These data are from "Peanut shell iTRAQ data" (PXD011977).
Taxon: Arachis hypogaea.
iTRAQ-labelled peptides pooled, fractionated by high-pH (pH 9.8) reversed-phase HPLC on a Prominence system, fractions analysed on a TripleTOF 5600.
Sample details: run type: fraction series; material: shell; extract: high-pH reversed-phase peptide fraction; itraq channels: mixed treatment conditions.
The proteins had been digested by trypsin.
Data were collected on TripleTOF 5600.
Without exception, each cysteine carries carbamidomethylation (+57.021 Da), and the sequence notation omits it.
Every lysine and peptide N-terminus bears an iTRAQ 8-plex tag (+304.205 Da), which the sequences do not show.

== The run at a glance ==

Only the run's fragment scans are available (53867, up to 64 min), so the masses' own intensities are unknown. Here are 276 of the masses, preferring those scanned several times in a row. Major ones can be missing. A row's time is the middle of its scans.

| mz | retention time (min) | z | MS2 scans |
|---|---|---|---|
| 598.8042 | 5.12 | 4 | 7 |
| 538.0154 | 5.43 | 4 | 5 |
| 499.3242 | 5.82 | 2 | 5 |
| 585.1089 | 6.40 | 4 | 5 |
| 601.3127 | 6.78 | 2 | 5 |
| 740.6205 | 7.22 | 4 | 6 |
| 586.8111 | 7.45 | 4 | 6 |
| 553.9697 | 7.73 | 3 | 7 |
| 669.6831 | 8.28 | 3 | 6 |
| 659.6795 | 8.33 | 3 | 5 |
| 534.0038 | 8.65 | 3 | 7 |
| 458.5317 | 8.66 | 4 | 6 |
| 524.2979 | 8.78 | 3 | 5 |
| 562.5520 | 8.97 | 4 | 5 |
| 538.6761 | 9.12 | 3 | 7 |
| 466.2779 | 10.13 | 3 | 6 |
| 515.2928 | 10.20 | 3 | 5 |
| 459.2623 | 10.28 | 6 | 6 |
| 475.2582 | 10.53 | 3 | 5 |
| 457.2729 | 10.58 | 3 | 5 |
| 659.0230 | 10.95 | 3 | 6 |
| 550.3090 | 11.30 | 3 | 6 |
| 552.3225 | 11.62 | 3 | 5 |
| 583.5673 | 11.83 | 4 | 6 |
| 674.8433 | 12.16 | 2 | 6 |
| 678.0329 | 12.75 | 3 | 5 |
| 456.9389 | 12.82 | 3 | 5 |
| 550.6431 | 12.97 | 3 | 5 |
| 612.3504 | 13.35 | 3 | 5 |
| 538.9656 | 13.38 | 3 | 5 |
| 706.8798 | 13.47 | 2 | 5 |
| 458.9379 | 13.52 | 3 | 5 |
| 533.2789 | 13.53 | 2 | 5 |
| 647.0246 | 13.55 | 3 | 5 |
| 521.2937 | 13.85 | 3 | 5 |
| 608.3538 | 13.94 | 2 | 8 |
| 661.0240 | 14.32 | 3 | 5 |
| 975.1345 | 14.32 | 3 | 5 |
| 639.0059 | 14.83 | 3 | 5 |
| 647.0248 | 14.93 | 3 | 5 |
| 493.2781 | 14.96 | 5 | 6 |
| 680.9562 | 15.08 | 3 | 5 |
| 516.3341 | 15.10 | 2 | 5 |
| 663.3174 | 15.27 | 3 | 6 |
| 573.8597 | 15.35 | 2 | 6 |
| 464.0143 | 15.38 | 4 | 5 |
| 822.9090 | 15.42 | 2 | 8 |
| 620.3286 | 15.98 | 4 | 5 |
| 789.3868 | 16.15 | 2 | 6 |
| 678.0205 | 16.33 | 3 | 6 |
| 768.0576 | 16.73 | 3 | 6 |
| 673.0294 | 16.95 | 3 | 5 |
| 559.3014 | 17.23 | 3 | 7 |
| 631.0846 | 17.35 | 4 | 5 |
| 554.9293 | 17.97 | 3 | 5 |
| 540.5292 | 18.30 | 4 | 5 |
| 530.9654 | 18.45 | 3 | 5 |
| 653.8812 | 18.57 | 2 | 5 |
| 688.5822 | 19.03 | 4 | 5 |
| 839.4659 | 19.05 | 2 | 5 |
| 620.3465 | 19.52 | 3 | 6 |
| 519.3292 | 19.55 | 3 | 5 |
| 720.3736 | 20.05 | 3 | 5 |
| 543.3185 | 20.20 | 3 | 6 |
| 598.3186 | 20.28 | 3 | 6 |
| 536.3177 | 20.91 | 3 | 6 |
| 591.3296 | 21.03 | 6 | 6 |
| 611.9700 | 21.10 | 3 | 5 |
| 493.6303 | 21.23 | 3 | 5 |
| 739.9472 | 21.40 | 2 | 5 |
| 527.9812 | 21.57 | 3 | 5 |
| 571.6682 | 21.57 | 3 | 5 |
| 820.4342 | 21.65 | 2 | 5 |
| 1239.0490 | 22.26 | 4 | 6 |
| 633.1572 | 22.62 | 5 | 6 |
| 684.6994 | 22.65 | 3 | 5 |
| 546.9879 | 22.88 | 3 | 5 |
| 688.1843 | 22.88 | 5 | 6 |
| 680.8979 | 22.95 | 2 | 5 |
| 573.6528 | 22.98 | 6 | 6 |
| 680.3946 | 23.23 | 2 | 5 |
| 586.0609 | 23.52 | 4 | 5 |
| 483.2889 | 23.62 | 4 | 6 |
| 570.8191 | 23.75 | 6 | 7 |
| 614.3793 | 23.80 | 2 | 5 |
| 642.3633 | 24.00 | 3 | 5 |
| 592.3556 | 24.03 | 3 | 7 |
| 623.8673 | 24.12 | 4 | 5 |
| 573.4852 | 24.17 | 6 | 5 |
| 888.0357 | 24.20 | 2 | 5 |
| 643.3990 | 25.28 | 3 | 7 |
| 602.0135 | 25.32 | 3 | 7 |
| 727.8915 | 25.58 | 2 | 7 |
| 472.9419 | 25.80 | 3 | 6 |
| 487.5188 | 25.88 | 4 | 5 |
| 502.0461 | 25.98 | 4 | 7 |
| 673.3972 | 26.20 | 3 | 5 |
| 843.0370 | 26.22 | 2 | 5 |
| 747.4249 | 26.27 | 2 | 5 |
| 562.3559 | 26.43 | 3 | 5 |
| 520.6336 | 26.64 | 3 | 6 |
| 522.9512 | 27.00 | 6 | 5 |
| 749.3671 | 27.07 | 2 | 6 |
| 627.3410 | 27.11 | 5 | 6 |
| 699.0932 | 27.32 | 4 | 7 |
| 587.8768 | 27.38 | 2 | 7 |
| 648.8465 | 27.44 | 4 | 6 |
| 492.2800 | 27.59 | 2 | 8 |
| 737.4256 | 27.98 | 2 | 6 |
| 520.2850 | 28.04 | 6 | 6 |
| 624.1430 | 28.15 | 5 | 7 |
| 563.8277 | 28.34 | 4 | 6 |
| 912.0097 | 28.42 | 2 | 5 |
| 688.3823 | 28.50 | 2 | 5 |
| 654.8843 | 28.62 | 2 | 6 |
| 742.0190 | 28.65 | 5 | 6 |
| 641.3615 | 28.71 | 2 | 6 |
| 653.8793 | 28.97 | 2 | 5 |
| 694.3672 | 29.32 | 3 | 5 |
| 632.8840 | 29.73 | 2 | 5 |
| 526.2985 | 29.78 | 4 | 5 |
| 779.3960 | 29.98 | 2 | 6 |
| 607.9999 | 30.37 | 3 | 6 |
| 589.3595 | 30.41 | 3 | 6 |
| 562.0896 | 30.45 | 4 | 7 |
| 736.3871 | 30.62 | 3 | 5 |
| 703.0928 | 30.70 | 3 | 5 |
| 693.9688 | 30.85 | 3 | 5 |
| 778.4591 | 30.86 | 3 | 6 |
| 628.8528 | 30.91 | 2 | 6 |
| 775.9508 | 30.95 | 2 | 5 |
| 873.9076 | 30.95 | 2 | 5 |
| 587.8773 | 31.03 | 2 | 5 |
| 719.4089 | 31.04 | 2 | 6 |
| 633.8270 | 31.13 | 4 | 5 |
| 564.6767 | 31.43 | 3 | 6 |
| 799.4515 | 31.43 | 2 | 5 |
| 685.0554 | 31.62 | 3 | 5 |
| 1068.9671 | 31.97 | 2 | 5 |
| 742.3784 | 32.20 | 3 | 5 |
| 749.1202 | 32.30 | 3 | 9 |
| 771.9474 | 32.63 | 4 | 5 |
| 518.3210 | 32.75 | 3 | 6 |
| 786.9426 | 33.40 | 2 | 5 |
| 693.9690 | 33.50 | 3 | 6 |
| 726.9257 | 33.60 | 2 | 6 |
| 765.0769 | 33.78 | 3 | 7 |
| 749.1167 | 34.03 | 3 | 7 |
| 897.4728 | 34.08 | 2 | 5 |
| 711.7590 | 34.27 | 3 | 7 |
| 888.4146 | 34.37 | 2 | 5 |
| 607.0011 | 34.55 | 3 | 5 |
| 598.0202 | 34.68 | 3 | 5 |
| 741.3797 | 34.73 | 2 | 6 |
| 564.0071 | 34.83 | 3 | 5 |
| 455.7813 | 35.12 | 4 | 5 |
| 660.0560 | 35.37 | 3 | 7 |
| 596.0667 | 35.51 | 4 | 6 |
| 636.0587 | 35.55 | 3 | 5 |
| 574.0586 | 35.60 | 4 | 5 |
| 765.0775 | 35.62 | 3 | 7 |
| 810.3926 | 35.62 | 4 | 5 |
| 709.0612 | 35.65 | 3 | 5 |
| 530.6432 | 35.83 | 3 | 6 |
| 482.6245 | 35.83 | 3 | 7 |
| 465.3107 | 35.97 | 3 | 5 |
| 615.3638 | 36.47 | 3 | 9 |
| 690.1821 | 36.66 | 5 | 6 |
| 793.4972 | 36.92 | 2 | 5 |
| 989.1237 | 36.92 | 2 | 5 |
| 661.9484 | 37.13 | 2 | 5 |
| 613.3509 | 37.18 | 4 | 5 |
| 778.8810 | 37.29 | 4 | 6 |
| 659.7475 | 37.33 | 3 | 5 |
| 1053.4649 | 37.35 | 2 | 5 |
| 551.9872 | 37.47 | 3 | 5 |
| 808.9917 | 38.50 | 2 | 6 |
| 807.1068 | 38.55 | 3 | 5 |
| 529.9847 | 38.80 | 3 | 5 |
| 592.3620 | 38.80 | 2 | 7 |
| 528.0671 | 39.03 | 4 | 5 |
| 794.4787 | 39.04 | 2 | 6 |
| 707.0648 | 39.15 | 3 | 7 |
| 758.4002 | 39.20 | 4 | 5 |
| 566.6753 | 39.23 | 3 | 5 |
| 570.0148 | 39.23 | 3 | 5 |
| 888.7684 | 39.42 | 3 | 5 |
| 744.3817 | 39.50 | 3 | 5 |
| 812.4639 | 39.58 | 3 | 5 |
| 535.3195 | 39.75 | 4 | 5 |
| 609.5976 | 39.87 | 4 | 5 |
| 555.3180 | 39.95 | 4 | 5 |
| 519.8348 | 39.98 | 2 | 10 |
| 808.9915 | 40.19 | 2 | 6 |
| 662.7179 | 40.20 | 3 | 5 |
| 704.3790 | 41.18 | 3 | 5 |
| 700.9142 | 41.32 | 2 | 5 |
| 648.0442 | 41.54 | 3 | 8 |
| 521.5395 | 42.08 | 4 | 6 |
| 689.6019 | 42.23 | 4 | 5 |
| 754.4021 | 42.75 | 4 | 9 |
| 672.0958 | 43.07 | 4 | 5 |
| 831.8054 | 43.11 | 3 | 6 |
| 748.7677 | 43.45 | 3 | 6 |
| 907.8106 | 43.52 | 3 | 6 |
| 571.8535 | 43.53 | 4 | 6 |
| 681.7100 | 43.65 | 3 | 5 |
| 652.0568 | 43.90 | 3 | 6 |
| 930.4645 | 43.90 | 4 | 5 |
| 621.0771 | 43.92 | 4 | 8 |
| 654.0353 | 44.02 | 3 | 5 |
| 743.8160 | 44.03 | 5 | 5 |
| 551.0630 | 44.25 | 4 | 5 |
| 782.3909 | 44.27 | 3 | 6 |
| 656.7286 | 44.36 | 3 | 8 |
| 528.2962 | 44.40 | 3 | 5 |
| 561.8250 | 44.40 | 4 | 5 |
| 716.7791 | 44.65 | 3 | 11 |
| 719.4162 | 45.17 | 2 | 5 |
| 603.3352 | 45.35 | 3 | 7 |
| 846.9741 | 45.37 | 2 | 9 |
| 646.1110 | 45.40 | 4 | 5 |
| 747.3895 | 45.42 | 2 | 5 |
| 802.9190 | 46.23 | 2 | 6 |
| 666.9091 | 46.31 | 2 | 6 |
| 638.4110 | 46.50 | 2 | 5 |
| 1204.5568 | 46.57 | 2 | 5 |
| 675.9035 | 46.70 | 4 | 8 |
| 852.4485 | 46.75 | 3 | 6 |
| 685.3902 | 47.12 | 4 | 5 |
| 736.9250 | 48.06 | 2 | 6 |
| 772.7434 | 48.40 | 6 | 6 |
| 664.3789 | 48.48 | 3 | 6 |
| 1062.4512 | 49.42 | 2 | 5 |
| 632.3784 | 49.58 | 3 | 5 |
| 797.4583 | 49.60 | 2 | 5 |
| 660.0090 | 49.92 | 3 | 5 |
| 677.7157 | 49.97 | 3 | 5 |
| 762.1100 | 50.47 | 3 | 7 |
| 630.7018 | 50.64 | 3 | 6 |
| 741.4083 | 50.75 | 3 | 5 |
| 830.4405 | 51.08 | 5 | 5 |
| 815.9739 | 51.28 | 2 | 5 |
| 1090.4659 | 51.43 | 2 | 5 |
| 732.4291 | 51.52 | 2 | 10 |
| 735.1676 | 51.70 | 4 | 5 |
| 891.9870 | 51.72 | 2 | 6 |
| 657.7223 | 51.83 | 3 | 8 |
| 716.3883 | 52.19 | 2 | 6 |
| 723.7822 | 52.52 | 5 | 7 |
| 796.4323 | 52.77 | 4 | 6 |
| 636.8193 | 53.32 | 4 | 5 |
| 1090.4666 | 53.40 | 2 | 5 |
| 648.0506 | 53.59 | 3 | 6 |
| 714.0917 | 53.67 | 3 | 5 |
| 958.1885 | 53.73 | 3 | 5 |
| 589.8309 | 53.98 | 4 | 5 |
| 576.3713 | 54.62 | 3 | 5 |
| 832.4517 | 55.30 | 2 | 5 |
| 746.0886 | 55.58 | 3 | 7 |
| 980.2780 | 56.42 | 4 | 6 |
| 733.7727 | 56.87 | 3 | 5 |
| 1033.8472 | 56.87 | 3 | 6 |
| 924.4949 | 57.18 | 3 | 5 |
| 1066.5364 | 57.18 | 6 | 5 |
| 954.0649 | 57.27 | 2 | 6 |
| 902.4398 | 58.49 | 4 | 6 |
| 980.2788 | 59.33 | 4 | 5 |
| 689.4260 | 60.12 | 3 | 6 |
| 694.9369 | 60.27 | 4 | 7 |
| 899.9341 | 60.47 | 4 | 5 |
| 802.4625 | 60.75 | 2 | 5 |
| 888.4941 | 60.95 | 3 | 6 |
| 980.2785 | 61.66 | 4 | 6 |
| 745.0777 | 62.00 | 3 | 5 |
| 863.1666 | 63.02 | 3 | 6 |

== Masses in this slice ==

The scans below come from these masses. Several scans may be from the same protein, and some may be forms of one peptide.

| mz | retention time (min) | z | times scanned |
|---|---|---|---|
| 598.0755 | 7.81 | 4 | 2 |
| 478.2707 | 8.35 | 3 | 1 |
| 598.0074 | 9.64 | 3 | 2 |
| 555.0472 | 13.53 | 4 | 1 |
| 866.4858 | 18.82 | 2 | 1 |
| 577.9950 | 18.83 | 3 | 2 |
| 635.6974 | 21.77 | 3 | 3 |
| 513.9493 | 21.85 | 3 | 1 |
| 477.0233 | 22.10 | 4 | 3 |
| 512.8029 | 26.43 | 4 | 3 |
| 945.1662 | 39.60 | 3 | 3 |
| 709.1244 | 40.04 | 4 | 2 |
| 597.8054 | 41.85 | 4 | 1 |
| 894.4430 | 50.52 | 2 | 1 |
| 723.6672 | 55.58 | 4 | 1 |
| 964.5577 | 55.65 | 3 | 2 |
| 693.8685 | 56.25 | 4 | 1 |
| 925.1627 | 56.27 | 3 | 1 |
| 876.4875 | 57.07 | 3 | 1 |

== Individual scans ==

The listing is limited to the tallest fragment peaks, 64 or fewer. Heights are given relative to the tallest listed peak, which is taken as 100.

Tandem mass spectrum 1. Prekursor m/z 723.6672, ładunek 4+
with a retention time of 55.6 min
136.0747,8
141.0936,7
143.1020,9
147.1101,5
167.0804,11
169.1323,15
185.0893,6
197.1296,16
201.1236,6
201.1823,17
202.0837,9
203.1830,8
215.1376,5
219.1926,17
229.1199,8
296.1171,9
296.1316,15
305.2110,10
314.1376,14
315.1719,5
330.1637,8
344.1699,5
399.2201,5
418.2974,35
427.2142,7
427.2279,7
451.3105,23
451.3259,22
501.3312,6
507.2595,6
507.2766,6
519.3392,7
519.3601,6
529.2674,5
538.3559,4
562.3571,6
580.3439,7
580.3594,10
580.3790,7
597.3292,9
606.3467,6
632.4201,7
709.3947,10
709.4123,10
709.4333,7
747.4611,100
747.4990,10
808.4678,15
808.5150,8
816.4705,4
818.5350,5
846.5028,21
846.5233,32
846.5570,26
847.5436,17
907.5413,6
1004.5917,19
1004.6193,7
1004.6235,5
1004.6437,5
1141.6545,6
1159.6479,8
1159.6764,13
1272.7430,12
Best hit: ITLDVPSELVALSNMPVVEEK
Match confidence: 0.99
Protein: Aminopeptidase (Ahy_A08g038721, A0A445BU74)
Assignments:
mz,ion
169.1323,int VP-CO
197.1296,int VP
201.1236,int LS
202.0837,int SN
215.1376,int TL
229.1199,int LD
305.2110,cleaved tag
330.1637,int TLD
418.2974,b1
427.2142,int PSEL
451.3105,y1
501.3312,b2-H2O
519.3392,b2
562.3571,y2-H2O
580.3594,y2
632.4201,b3
709.3947,y3
747.4611,b4
808.4678,y4
846.5233,b5
907.5413,y5
1004.5917,y6
1141.6545,b8-H2O
1159.6479,b8
1272.7430,b9

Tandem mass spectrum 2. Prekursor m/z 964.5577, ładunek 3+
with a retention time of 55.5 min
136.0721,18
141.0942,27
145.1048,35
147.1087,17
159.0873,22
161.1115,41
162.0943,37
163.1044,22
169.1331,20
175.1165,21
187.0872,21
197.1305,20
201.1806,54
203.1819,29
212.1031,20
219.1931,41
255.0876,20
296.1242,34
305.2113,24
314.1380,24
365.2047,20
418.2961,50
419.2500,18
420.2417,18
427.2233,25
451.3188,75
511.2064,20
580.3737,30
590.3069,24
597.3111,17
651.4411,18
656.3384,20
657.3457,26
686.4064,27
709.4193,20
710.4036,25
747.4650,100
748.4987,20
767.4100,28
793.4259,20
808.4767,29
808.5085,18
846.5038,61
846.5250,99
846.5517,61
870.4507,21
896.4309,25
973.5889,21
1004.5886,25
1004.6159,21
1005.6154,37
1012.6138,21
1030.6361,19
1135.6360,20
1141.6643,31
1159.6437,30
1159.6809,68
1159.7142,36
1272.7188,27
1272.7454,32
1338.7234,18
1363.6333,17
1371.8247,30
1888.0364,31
Same neutral mass as scan 1, at another charge and at about the same time. Shared peaks include scan 1's b1, b4, b5, b8, b9, y1, y4 and y6.
Best hit: ITLDVPSELVALSNMPVVEEK
Match confidence: 0.99
Protein: Aminopeptidase (Ahy_A08g038721, A0A445BU74)
Assignments:
mz,ion
296.1242,int PSE-H2O
305.2113,cleaved tag
314.1380,int PSE
418.2961,b1
451.3188,y1
747.4650,b4
808.4767,y4
846.5250,b5
1004.5886,y6
1012.6138,b7-H2O
1135.6360,y7
1159.6437,b8
1272.7454,b9
1371.8247,b10
1888.0364,b15

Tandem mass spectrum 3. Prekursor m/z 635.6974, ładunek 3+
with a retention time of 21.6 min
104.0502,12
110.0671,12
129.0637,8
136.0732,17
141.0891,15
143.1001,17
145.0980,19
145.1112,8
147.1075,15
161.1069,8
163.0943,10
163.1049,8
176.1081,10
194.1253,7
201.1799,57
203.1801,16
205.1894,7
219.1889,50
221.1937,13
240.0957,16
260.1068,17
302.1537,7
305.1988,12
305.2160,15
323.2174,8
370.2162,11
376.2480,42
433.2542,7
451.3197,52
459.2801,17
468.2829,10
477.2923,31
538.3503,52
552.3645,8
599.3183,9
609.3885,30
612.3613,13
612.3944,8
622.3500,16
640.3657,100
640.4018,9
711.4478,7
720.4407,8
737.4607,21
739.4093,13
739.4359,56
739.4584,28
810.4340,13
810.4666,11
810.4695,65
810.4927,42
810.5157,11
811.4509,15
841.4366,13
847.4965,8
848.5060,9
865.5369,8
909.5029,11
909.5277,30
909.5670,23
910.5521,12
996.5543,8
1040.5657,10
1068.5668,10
Best hit: ATYVAVMQQASK
Match confidence: 0.99
Protein: Aminopeptidase (Ahy_A08g038721, A0A445BU74)
Assignments:
mz,ion
104.0502,Imm-M
136.0732,Imm-Y
260.1068,int MQ
302.1537,int AVM
305.1988,y3²⁺
376.2480,b1
433.2542,y5²⁺
451.3197,y1
459.2801,b2-H2O
477.2923,b2
538.3503,y2
609.3885,y3
612.3613,a3
622.3500,b3-H2O
640.3657,b3
739.4359,b4
810.4666,b5
847.4965,y5-H2O
909.5277,b6
996.5543,y6
1040.5657,b7

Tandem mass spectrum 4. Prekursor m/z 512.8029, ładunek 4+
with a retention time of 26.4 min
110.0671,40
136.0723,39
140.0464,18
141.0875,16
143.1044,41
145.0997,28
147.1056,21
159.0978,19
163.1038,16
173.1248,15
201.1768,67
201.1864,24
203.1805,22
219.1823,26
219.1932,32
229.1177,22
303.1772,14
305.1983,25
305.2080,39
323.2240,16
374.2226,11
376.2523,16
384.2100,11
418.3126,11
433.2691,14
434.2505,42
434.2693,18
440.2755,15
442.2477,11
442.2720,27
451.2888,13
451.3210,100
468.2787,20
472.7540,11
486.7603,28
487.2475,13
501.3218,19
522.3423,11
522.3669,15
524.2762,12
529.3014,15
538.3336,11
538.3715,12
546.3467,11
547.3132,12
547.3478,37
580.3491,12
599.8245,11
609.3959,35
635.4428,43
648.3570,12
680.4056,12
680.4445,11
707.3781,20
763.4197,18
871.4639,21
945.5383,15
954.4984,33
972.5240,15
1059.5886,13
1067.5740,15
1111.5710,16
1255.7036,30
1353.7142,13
Best hit: HIDSNTLLGIAASK
Match confidence: 0.90
Protein: Strictosidine synthase conserved region domain-containing protein (Ahy_B03g065337, A0A445A1E3)
Assignments:
mz,ion
305.1983,y3²⁺
374.2226,y12⁴⁺
442.2720,b1
451.3210,y1
486.7603,b6²⁺
609.3959,y3
871.4639,b5
954.4984,b6-H2O
972.5240,b6
1067.5740,b7-H2O
1255.7036,b9

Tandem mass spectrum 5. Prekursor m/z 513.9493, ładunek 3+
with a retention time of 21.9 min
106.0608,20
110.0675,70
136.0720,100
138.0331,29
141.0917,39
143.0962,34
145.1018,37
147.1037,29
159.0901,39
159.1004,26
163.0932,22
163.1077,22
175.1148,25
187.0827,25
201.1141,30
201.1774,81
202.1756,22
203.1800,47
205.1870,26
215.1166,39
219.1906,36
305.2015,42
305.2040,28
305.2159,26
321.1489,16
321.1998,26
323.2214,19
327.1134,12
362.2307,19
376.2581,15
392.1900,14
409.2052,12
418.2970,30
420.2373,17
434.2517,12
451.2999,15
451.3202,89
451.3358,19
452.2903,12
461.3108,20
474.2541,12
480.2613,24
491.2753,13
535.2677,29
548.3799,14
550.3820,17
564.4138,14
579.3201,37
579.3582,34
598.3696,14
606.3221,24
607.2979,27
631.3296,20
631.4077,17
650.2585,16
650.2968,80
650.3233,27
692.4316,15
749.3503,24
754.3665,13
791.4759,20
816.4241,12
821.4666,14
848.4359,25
Best hit: DDDVVIVAAYR
Match confidence: 0.99
Protein: acetyl-CoA C-acyltransferase (Ahy_A02g007440, A0A445EC89)
Assignments:
mz,ion
392.1900,y3-NH3
420.2373,b1
480.2613,y4
535.2677,b2
579.3201,y5
650.2968,b3
749.3503,b4
791.4759,y7
848.4359,b5

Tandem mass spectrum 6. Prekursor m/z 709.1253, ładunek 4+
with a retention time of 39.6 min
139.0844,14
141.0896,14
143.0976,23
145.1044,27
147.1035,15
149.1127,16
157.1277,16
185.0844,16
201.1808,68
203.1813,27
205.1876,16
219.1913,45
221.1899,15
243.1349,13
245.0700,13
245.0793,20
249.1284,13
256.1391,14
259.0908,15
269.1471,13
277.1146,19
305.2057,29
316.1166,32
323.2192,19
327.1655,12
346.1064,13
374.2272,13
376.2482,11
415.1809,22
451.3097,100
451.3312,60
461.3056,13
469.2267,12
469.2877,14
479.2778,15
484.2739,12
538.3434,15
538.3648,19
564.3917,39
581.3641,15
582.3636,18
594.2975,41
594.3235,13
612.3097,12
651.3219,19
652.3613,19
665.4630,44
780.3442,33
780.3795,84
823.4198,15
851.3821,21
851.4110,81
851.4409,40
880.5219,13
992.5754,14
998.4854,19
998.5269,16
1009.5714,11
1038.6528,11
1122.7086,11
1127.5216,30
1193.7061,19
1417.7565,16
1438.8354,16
Best hit: SSDGEAFEVDEAVALESQTIK
Match confidence: 0.99
Protein: SKP1-like protein (Ahy_Scaffold1g107147, A0A444WUM1)
Assignments:
mz,ion
316.1166,int DEA
415.1809,int VDEA
451.3097,y1
479.2778,b2
564.3917,y2
594.2975,b3
651.3219,b4
665.4630,y3
780.3795,b5
851.4110,b6
992.5754,y6-NH3
998.4854,b7
1009.5714,y6
1127.5216,b8
1193.7061,y8

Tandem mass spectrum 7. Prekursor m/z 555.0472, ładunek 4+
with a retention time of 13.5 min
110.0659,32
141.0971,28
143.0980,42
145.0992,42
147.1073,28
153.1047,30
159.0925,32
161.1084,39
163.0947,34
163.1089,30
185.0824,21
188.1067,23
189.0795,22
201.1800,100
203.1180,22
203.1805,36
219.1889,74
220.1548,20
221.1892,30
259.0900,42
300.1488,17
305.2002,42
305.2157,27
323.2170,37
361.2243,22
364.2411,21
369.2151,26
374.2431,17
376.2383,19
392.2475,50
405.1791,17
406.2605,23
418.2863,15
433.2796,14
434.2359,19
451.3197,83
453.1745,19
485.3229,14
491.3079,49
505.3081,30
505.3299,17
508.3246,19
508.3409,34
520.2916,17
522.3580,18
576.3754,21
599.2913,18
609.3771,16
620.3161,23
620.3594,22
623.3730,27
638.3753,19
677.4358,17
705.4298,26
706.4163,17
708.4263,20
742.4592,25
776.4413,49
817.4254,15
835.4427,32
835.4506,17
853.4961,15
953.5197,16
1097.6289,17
Best hit: SVFGQEETQQAAADK
Match confidence: 0.40
Protein: ArsA/GET3 Anion-transporting ATPase-like domain-containing protein (Ahy_B09g098931, A0A444XSM9), if the peptide is right
Assignments:
mz,ion
305.2157,cleaved tag
392.2475,b1
451.3197,y1
491.3079,b2
620.3594,b3-H2O
638.3753,b3
708.4263,y4

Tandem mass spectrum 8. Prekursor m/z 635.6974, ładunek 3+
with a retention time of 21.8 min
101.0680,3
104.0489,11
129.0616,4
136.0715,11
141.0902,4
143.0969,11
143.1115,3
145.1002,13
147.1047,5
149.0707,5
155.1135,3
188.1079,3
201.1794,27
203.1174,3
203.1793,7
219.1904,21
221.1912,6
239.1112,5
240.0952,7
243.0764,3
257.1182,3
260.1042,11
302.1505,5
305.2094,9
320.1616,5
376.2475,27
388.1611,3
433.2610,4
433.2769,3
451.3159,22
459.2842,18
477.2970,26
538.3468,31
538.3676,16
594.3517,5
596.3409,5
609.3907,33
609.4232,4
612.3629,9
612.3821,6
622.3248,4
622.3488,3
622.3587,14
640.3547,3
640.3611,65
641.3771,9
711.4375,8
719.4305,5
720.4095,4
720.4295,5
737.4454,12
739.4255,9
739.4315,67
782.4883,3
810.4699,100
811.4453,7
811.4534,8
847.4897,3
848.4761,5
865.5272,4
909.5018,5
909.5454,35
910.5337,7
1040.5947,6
Same precursor as scan 3 and at about the same time. Shared peaks include scan 3's b3, b4, b5, b6, y1, y2, y3 and y5²⁺.
Best hit: ATYVAVMQQASK
Match confidence: 0.99
Protein: Aminopeptidase (Ahy_A08g038721, A0A445BU74)
Assignments:
mz,ion
376.2475,b1
433.2610,y5²⁺
451.3159,y1
459.2842,b2-H2O
477.2970,b2
538.3468,y2
609.3907,y3
612.3629,a3
622.3488,b3-H2O
640.3611,b3
711.4375,a4
719.4305,y4-H2O
720.4095,y4-NH3
737.4454,y4
739.4315,b4
810.4699,b5
847.4897,y5-H2O
848.4761,y5-NH3
909.5454,b6
1040.5947,b7

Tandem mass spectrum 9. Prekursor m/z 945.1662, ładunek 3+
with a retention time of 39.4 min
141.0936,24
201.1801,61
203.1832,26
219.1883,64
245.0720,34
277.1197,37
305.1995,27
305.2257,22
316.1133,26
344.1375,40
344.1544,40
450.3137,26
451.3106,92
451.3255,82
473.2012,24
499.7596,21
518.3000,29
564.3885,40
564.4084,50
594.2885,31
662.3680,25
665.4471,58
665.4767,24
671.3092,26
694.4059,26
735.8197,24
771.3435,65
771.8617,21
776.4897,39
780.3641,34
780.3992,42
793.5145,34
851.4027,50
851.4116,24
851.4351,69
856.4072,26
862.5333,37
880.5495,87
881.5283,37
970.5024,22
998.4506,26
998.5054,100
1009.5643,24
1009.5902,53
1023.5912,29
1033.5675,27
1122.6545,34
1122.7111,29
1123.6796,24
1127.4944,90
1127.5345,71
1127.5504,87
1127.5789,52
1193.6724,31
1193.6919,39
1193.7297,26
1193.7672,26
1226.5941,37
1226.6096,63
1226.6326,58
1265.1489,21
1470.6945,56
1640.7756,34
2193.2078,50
The same neutral mass as scan 6, at another charge and at about the same time. The peaks in common include that scan's b5, b6, b8, y3, y6 and y8.
Best hit: SSDGEAFEVDEAVALESQTIK
Match confidence: 0.99
Protein: SKP1-like protein (Ahy_Scaffold1g107147, A0A444WUM1)
Assignments:
mz,ion
451.3255,y1
564.4084,y2
665.4471,y3
776.4897,y4-NH3
780.3641,b5
793.5145,y4
851.4027,b6
862.5333,y5-H2O
880.5495,y5
1009.5902,y6
1122.6545,y7
1127.5345,b8
1193.6919,y8
1226.5941,b9
1640.7756,b13

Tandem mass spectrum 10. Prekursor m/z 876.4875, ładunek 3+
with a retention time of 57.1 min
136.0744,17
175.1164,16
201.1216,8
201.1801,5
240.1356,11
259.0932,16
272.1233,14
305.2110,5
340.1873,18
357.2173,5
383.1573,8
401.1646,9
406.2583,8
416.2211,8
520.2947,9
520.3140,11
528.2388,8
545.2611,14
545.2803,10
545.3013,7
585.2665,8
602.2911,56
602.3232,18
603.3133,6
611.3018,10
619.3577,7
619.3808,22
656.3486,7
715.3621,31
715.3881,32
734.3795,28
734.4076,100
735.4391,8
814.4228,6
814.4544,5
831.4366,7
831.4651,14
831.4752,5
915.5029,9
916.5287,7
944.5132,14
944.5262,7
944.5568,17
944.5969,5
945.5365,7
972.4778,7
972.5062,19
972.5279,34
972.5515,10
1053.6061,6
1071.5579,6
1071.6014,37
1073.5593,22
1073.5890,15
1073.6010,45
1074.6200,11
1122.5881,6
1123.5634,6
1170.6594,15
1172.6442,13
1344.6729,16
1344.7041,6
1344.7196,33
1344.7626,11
Best hit: TNVDPIEVGDIVVGTVLGPGSER
Match confidence: 0.99
Protein: acetyl-CoA C-acyltransferase (Ahy_A02g007440, A0A445EC89)
Assignments:
mz,ion
175.1164,y1
272.1233,int VGD
305.2110,cleaved tag
340.1873,int PIE
357.2173,int VVGT
401.1646,int EVGD
406.2583,b1
520.2947,b2
528.2388,y5-NH3
545.2611,y5
585.2665,y6-NH3
602.2911,y6
611.3018,int PIEVGD
619.3808,b3
715.3621,y7
734.4076,b4
814.4228,b5-NH3
814.4544,y8
831.4651,b5
915.5029,y9
944.5262,b6
945.5365,b6 M+1
972.5062,y10
1073.5890,b7
1170.6594,y12
1172.6442,b8
1344.7041,b10

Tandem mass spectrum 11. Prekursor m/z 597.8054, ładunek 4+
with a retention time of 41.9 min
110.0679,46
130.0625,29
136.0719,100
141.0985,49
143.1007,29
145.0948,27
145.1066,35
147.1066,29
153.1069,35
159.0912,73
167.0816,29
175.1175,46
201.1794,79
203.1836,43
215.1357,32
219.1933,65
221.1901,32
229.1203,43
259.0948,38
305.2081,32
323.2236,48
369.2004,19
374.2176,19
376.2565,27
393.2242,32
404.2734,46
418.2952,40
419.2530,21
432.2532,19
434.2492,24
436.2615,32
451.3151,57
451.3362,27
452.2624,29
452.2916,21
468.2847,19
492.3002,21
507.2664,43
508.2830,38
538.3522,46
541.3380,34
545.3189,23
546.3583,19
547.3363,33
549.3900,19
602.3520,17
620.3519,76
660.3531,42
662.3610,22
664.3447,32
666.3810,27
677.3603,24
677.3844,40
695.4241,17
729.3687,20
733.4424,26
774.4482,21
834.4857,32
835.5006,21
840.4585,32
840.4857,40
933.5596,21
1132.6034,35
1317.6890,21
Best hit: VHLGEYEWETYGQVFAR
Match confidence: 0.99
Protein: AMP-dependent synthetase/ligase domain-containing protein (Ahy_A09g045562, A0A445BMM9)
Assignments:
mz,ion
159.0912,Imm-W
175.1175,y1
393.2242,y3
404.2734,b1
492.3002,y4
541.3380,b2
620.3519,y5
660.3531,y6-NH3
677.3844,y6
840.4857,b5
1132.6034,b7

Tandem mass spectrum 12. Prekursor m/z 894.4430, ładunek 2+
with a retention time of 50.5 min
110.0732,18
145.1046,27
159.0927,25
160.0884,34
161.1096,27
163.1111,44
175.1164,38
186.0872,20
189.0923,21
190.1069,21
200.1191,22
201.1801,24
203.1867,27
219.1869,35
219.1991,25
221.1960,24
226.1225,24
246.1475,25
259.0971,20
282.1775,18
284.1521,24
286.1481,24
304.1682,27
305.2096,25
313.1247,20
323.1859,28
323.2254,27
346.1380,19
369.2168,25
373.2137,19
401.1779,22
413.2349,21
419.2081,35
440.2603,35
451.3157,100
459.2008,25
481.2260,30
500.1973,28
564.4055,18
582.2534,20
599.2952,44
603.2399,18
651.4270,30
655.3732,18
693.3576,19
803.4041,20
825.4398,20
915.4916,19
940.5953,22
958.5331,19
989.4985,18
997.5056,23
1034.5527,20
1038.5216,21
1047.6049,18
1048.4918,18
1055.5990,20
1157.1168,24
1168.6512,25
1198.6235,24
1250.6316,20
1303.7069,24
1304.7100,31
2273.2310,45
Best hit: unknown

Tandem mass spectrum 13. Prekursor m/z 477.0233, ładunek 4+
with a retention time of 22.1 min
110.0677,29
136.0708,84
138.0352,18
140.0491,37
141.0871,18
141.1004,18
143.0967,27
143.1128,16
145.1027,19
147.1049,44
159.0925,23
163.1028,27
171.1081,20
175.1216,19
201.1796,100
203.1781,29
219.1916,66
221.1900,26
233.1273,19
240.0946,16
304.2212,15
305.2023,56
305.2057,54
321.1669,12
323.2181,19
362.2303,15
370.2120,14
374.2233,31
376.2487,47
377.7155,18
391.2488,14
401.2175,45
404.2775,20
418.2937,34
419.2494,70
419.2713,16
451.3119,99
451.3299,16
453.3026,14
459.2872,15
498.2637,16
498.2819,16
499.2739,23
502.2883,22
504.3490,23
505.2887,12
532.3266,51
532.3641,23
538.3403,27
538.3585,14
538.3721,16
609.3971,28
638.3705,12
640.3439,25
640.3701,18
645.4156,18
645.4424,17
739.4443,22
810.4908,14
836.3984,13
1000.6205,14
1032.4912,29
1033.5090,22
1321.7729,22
Same neutral mass as scan 3, at another charge. The peaks in common include that scan's b3, b4, y1, y2, y3 and y3²⁺.
Best hit: ATYVAVMQQASK
Match confidence: 0.90
Protein: Aminopeptidase (Ahy_A08g038721, A0A445BU74)
Assignments:
mz,ion
305.2023,y3²⁺
451.3299,y1
538.3585,y2
609.3971,y3
640.3701,b3
739.4443,b4

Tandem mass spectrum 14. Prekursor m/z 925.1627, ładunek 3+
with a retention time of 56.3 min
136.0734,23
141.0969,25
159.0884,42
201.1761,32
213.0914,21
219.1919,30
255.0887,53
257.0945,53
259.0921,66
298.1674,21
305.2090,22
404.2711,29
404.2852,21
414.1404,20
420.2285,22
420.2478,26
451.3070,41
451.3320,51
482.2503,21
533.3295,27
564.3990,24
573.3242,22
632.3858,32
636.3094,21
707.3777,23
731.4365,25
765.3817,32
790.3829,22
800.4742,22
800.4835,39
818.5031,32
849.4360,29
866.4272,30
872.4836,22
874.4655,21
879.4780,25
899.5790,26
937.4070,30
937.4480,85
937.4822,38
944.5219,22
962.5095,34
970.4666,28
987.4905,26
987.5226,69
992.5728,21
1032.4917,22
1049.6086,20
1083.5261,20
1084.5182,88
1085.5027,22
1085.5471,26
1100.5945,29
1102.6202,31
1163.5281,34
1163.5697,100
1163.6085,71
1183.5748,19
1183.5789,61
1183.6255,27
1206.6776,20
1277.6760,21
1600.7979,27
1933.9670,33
Best hit: DTDATEFVIVTIPTVMAVSESSR with an M+1 precursor
Match confidence: 0.55
Protein: ArsA/GET3 Anion-transporting ATPase-like domain-containing protein (Ahy_B09g098931, A0A444XSM9), if the peptide is right
Assignments:
mz,ion
420.2478,b1
636.3094,b3
790.3829,b5-H2O
937.4480,b6
1084.5182,b7
1163.5697,y11
1183.5789,b8

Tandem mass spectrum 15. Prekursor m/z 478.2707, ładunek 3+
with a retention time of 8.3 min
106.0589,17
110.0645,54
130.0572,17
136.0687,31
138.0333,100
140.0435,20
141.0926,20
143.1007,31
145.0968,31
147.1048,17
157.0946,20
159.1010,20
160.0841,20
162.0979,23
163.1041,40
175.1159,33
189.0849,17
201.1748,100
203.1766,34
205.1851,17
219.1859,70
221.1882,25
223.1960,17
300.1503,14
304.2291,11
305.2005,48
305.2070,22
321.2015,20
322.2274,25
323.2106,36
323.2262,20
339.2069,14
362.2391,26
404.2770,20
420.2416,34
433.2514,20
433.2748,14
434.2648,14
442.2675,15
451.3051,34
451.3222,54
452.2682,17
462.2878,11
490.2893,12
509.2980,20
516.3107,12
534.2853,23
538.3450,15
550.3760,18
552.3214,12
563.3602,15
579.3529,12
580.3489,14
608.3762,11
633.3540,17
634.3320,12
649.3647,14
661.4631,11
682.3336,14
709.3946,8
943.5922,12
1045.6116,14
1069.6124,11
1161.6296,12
Best hit: QFEDASK
Match confidence: 0.70
Protein: IST1-like protein (Ahy_A03g014369, A0A445DXT0), if the peptide is right
Assignments:
mz,ion
305.2005,y3²⁺
433.2748,b1
451.3222,y1
538.3450,y2
580.3489,b2
709.3946,b3

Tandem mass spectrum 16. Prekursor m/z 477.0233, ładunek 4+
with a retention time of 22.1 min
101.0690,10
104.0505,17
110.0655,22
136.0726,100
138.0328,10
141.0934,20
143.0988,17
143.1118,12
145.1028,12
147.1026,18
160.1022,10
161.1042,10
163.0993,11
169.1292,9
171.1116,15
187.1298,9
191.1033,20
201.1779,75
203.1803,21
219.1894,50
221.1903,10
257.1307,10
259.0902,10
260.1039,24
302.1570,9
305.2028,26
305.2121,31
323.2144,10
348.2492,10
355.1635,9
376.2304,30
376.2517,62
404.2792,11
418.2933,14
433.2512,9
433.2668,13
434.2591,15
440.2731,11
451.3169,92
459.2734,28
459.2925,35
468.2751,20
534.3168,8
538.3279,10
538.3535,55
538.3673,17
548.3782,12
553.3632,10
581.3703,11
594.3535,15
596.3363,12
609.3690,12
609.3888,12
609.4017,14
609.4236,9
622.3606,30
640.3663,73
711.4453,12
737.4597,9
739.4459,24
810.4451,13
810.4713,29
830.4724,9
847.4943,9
Same precursor as scan 13 and at about the same time. Shared peaks include that scan's b3, b4, y2, y3 and y3²⁺.
Best hit: ATYVAVMQQASK
Match confidence: 0.99
Protein: Aminopeptidase (Ahy_A08g038721, A0A445BU74)
Assignments:
mz,ion
104.0505,Imm-M
302.1570,int AVM
305.2028,y3²⁺
305.2121,cleaved tag
348.2492,a1
376.2517,b1
433.2512,y5²⁺
451.3169,y1
459.2925,b2-H2O
538.3535,y2
609.3888,y3
622.3606,b3-H2O
640.3663,b3
737.4597,y4
739.4459,b4
810.4713,b5
847.4943,y5-H2O

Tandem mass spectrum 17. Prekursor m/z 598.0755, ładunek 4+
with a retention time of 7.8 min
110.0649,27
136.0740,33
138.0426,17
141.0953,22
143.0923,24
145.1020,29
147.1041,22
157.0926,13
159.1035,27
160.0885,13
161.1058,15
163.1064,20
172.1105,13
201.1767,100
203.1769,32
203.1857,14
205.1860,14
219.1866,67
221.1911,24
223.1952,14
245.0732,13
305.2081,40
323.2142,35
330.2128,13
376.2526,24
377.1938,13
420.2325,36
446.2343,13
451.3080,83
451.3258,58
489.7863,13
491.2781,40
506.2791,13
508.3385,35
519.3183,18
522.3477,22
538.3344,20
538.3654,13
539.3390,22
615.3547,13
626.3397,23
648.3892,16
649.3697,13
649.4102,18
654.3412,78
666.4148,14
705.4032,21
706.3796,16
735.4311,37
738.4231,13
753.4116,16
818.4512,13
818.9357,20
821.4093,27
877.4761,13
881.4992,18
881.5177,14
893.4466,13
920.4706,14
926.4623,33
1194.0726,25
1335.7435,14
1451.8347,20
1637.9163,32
Best hit: no peptide assigned

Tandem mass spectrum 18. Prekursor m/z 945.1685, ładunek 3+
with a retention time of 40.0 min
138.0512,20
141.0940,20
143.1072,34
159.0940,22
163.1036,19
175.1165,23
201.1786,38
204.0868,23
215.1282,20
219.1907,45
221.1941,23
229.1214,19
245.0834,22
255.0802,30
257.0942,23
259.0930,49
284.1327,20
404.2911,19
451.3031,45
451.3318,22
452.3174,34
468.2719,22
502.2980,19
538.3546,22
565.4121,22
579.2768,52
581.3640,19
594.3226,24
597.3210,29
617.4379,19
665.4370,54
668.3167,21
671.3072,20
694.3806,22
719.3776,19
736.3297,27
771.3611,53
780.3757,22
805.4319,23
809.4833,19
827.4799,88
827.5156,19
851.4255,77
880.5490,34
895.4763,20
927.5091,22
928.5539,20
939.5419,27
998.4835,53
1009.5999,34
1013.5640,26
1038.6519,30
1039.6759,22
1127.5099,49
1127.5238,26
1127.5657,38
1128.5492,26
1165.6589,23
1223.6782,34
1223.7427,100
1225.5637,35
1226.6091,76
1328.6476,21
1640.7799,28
The same precursor as scan 9. Shared peaks include that scan's b5, b8, b9, b13, y5 and y6.
Best hit: SSDGEAFEVDEAVALESQTIK
Match confidence: 0.90
Protein: SKP1-like protein (Ahy_Scaffold1g107147, A0A444WUM1)
Assignments:
mz,ion
780.3757,b5
851.4255,b6
880.5490,y5
998.4835,b7
1009.5999,y6
1127.5238,b8
1226.6091,b9
1640.7799,b13

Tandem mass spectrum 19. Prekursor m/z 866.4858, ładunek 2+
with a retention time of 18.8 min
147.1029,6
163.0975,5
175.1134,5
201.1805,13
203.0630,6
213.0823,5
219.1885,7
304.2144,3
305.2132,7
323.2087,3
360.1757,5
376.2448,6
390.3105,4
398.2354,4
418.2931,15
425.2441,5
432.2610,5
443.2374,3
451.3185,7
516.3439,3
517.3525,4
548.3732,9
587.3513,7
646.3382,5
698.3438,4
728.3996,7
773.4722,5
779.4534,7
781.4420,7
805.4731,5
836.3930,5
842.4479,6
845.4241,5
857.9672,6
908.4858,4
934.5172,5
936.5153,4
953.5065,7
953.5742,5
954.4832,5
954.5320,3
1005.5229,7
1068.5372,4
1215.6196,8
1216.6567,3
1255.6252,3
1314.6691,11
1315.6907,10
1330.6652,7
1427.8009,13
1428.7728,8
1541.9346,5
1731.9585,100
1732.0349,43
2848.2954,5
Best hit: IVFDTAPTGHTLR
Match confidence: 0.90
Protein: ArsA/GET3 Anion-transporting ATPase-like domain-containing protein (Ahy_B09g098931, A0A444XSM9)
Assignments:
mz,ion
418.2931,b1
779.4534,b4
857.9672,prec-NH3²⁺
953.5065,y9
1068.5372,y10
1314.6691,y12
1731.9585,prec

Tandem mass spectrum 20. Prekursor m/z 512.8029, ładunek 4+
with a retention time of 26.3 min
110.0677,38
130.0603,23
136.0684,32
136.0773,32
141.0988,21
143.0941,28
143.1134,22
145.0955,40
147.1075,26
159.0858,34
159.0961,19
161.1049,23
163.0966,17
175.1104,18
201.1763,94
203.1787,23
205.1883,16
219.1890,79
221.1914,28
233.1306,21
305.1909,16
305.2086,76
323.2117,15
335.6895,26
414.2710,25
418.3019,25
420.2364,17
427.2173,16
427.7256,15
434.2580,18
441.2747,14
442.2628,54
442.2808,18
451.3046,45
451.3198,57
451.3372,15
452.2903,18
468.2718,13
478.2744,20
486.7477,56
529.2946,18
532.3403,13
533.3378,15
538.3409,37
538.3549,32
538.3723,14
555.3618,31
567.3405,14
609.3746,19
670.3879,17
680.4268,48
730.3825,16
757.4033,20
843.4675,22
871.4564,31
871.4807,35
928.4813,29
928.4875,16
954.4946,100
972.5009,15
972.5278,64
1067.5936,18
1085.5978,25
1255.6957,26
The same precursor as scan 4 and at about the same time. Shared peaks include that scan's b1, b5, b6²⁺, b9 and y1.
Best hit: HIDSNTLLGIAASK
Match confidence: 0.99
Protein: Strictosidine synthase conserved region domain-containing protein (Ahy_B03g065337, A0A445A1E3)
Assignments:
mz,ion
335.6895,b3²⁺
414.2710,a1
427.7256,b5-NH3²⁺
442.2628,b1
451.3198,y1
486.7477,b6²⁺
538.3549,y2
555.3618,b2
670.3879,b3
680.4268,y4
757.4033,b4
843.4675,a5
871.4564,b5
954.4946,b6-H2O
972.5009,b6
1067.5936,b7-H2O
1085.5978,b7
1255.6957,b9

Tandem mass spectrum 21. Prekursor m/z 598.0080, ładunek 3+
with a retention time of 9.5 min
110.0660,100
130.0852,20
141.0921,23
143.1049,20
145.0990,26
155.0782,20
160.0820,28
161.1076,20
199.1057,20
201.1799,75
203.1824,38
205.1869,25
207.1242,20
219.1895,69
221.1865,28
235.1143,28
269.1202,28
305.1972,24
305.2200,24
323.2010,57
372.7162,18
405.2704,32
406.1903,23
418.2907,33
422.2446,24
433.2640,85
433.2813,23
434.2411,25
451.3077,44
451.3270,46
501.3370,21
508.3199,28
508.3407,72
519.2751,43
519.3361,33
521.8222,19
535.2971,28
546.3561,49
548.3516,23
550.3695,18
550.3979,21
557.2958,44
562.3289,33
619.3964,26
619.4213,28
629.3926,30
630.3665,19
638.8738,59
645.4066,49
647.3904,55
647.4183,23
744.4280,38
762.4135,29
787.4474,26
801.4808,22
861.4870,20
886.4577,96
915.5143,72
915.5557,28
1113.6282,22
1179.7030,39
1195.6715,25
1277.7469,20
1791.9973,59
Best hit: ITHDDINEVK
Match confidence: 0.55
Protein: Dienelactone hydrolase domain-containing protein (Ahy_A04g021311, A0A445DKE3), if the peptide is right
Assignments:
mz,ion
418.2907,b1
451.3270,y1
501.3370,b2-H2O
519.3361,b2
557.2958,b7²⁺
886.4577,b5
1791.9973,prec

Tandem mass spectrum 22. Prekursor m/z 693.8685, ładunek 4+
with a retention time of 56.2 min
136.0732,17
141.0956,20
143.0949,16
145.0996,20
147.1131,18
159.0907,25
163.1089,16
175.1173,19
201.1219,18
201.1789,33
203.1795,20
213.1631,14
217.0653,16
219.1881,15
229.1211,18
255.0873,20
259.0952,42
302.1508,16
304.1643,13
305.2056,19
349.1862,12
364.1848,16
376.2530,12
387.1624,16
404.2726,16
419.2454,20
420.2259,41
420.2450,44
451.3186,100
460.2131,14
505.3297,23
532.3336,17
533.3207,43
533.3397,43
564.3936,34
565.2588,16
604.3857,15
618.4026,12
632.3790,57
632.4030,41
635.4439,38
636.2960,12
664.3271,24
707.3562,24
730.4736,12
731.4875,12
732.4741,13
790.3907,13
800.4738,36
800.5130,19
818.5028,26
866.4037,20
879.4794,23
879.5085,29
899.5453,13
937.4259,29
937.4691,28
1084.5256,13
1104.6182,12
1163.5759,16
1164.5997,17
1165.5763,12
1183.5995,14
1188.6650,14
Best hit: DTDATEFVIVTIPTVMAVSESSR
Match confidence: 0.99
Protein: ArsA/GET3 Anion-transporting ATPase-like domain-containing protein (Ahy_B09g098931, A0A444XSM9)
Assignments:
mz,ion
175.1173,y1
349.1862,y3
420.2450,b1
460.2131,y4-H2O
565.2588,y5
664.3271,y6
707.3562,b4
790.3907,b5-H2O
866.4037,y8
937.4259,b6
1084.5256,b7
1163.5759,y11
1165.5763,b8-H2O
1183.5995,b8

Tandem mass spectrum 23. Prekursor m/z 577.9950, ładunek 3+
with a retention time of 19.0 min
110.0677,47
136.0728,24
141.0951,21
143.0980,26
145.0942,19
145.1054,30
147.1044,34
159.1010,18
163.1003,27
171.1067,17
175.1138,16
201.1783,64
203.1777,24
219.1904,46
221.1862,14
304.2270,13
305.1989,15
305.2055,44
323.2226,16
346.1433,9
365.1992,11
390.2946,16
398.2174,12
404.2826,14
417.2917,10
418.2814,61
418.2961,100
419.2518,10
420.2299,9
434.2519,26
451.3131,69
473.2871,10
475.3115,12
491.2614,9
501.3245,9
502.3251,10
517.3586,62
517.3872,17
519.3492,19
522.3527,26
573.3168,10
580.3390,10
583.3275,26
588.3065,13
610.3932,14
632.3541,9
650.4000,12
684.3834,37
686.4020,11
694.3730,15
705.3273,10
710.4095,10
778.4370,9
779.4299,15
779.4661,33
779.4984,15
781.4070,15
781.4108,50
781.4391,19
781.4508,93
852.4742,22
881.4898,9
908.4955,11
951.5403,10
Best hit: IVFDTAPTGHTLR
Match confidence: 0.99
Protein: ArsA/GET3 Anion-transporting ATPase-like domain-containing protein (Ahy_B09g098931, A0A444XSM9)
Assignments:
mz,ion
390.2946,a1
418.2961,b1
517.3586,b2
583.3275,y5
684.3834,y6
779.4299,b12²⁺
779.4661,b4
781.4391,y7
852.4742,y8
951.5403,b6

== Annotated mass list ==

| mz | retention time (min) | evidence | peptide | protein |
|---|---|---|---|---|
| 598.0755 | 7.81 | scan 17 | unknown | - |
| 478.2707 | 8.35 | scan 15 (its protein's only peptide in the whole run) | QFEDASK (uncertain) | IST1-like protein (A0A445DXT0), if the peptide is right (rests on one peptide) |
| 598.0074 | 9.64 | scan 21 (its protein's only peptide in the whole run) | ITHDDINEVK (uncertain) | Dienelactone hydrolase domain-containing protein (A0A445DKE3), if the peptide is right (rests on one peptide) |
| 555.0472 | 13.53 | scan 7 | SVFGQEETQQAAADK (only a guess) | ArsA/GET3 Anion-transporting ATPase-like domain-containing protein (A0A444XSM9), if the peptide is right |
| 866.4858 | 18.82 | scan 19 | IVFDTAPTGHTLR | ArsA/GET3 Anion-transporting ATPase-like domain-containing protein (A0A444XSM9) |
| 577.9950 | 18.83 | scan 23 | IVFDTAPTGHTLR | ArsA/GET3 Anion-transporting ATPase-like domain-containing protein (A0A444XSM9) |
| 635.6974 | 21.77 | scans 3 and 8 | ATYVAVMQQASK | Aminopeptidase (A0A445BU74) |
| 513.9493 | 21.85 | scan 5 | DDDVVIVAAYR | acetyl-CoA C-acyltransferase (A0A445EC89) |
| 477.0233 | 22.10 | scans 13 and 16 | ATYVAVMQQASK | Aminopeptidase (A0A445BU74) |
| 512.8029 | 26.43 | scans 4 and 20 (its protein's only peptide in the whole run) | HIDSNTLLGIAASK | Strictosidine synthase conserved region domain-containing protein (A0A445A1E3) (rests on one peptide) |
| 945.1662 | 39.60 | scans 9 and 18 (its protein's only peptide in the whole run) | SSDGEAFEVDEAVALESQTIK | SKP1-like protein (A0A444WUM1) (rests on one peptide) |
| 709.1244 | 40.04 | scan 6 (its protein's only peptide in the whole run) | SSDGEAFEVDEAVALESQTIK | SKP1-like protein (A0A444WUM1) (rests on one peptide) |
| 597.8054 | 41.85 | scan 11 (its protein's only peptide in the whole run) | VHLGEYEWETYGQVFAR | AMP-dependent synthetase/ligase domain-containing protein (A0A445BMM9) (rests on one peptide) |
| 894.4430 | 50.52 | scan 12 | unknown | - |
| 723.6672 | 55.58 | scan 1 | ITLDVPSELVALSNMPVVEEK | Aminopeptidase (A0A445BU74) |
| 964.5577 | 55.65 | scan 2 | ITLDVPSELVALSNMPVVEEK | Aminopeptidase (A0A445BU74) |
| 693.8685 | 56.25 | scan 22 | DTDATEFVIVTIPTVMAVSESSR | ArsA/GET3 Anion-transporting ATPase-like domain-containing protein (A0A444XSM9) |
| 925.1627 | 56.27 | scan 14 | DTDATEFVIVTIPTVMAVSESSR with an M+1 precursor (uncertain) | ArsA/GET3 Anion-transporting ATPase-like domain-containing protein (A0A444XSM9), if the peptide is right |
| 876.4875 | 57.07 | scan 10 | TNVDPIEVGDIVVGTVLGPGSER | acetyl-CoA C-acyltransferase (A0A445EC89) |

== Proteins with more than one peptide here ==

- Scans 1, 2, 3, 8, 13 and 16: 2 peptides of Aminopeptidase (Ahy_A08g038721, A0A445BU74). These scans cover residues 160-180 and 704-715 of its 907 residues.
- Scans 5 and 10: 2 peptides of acetyl-CoA C-acyltransferase (Ahy_A02g007440, A0A445EC89). These scans cover residues 54-64 and 95-117 of its 443 residues.
- Scans 19, 22 and 23: 2 peptides of ArsA/GET3 Anion-transporting ATPase-like domain-containing protein (Ahy_B09g098931, A0A444XSM9). These scans cover residues 233-245 and 307-329 of its 439 residues. Scans 7 and 14 may belong here too.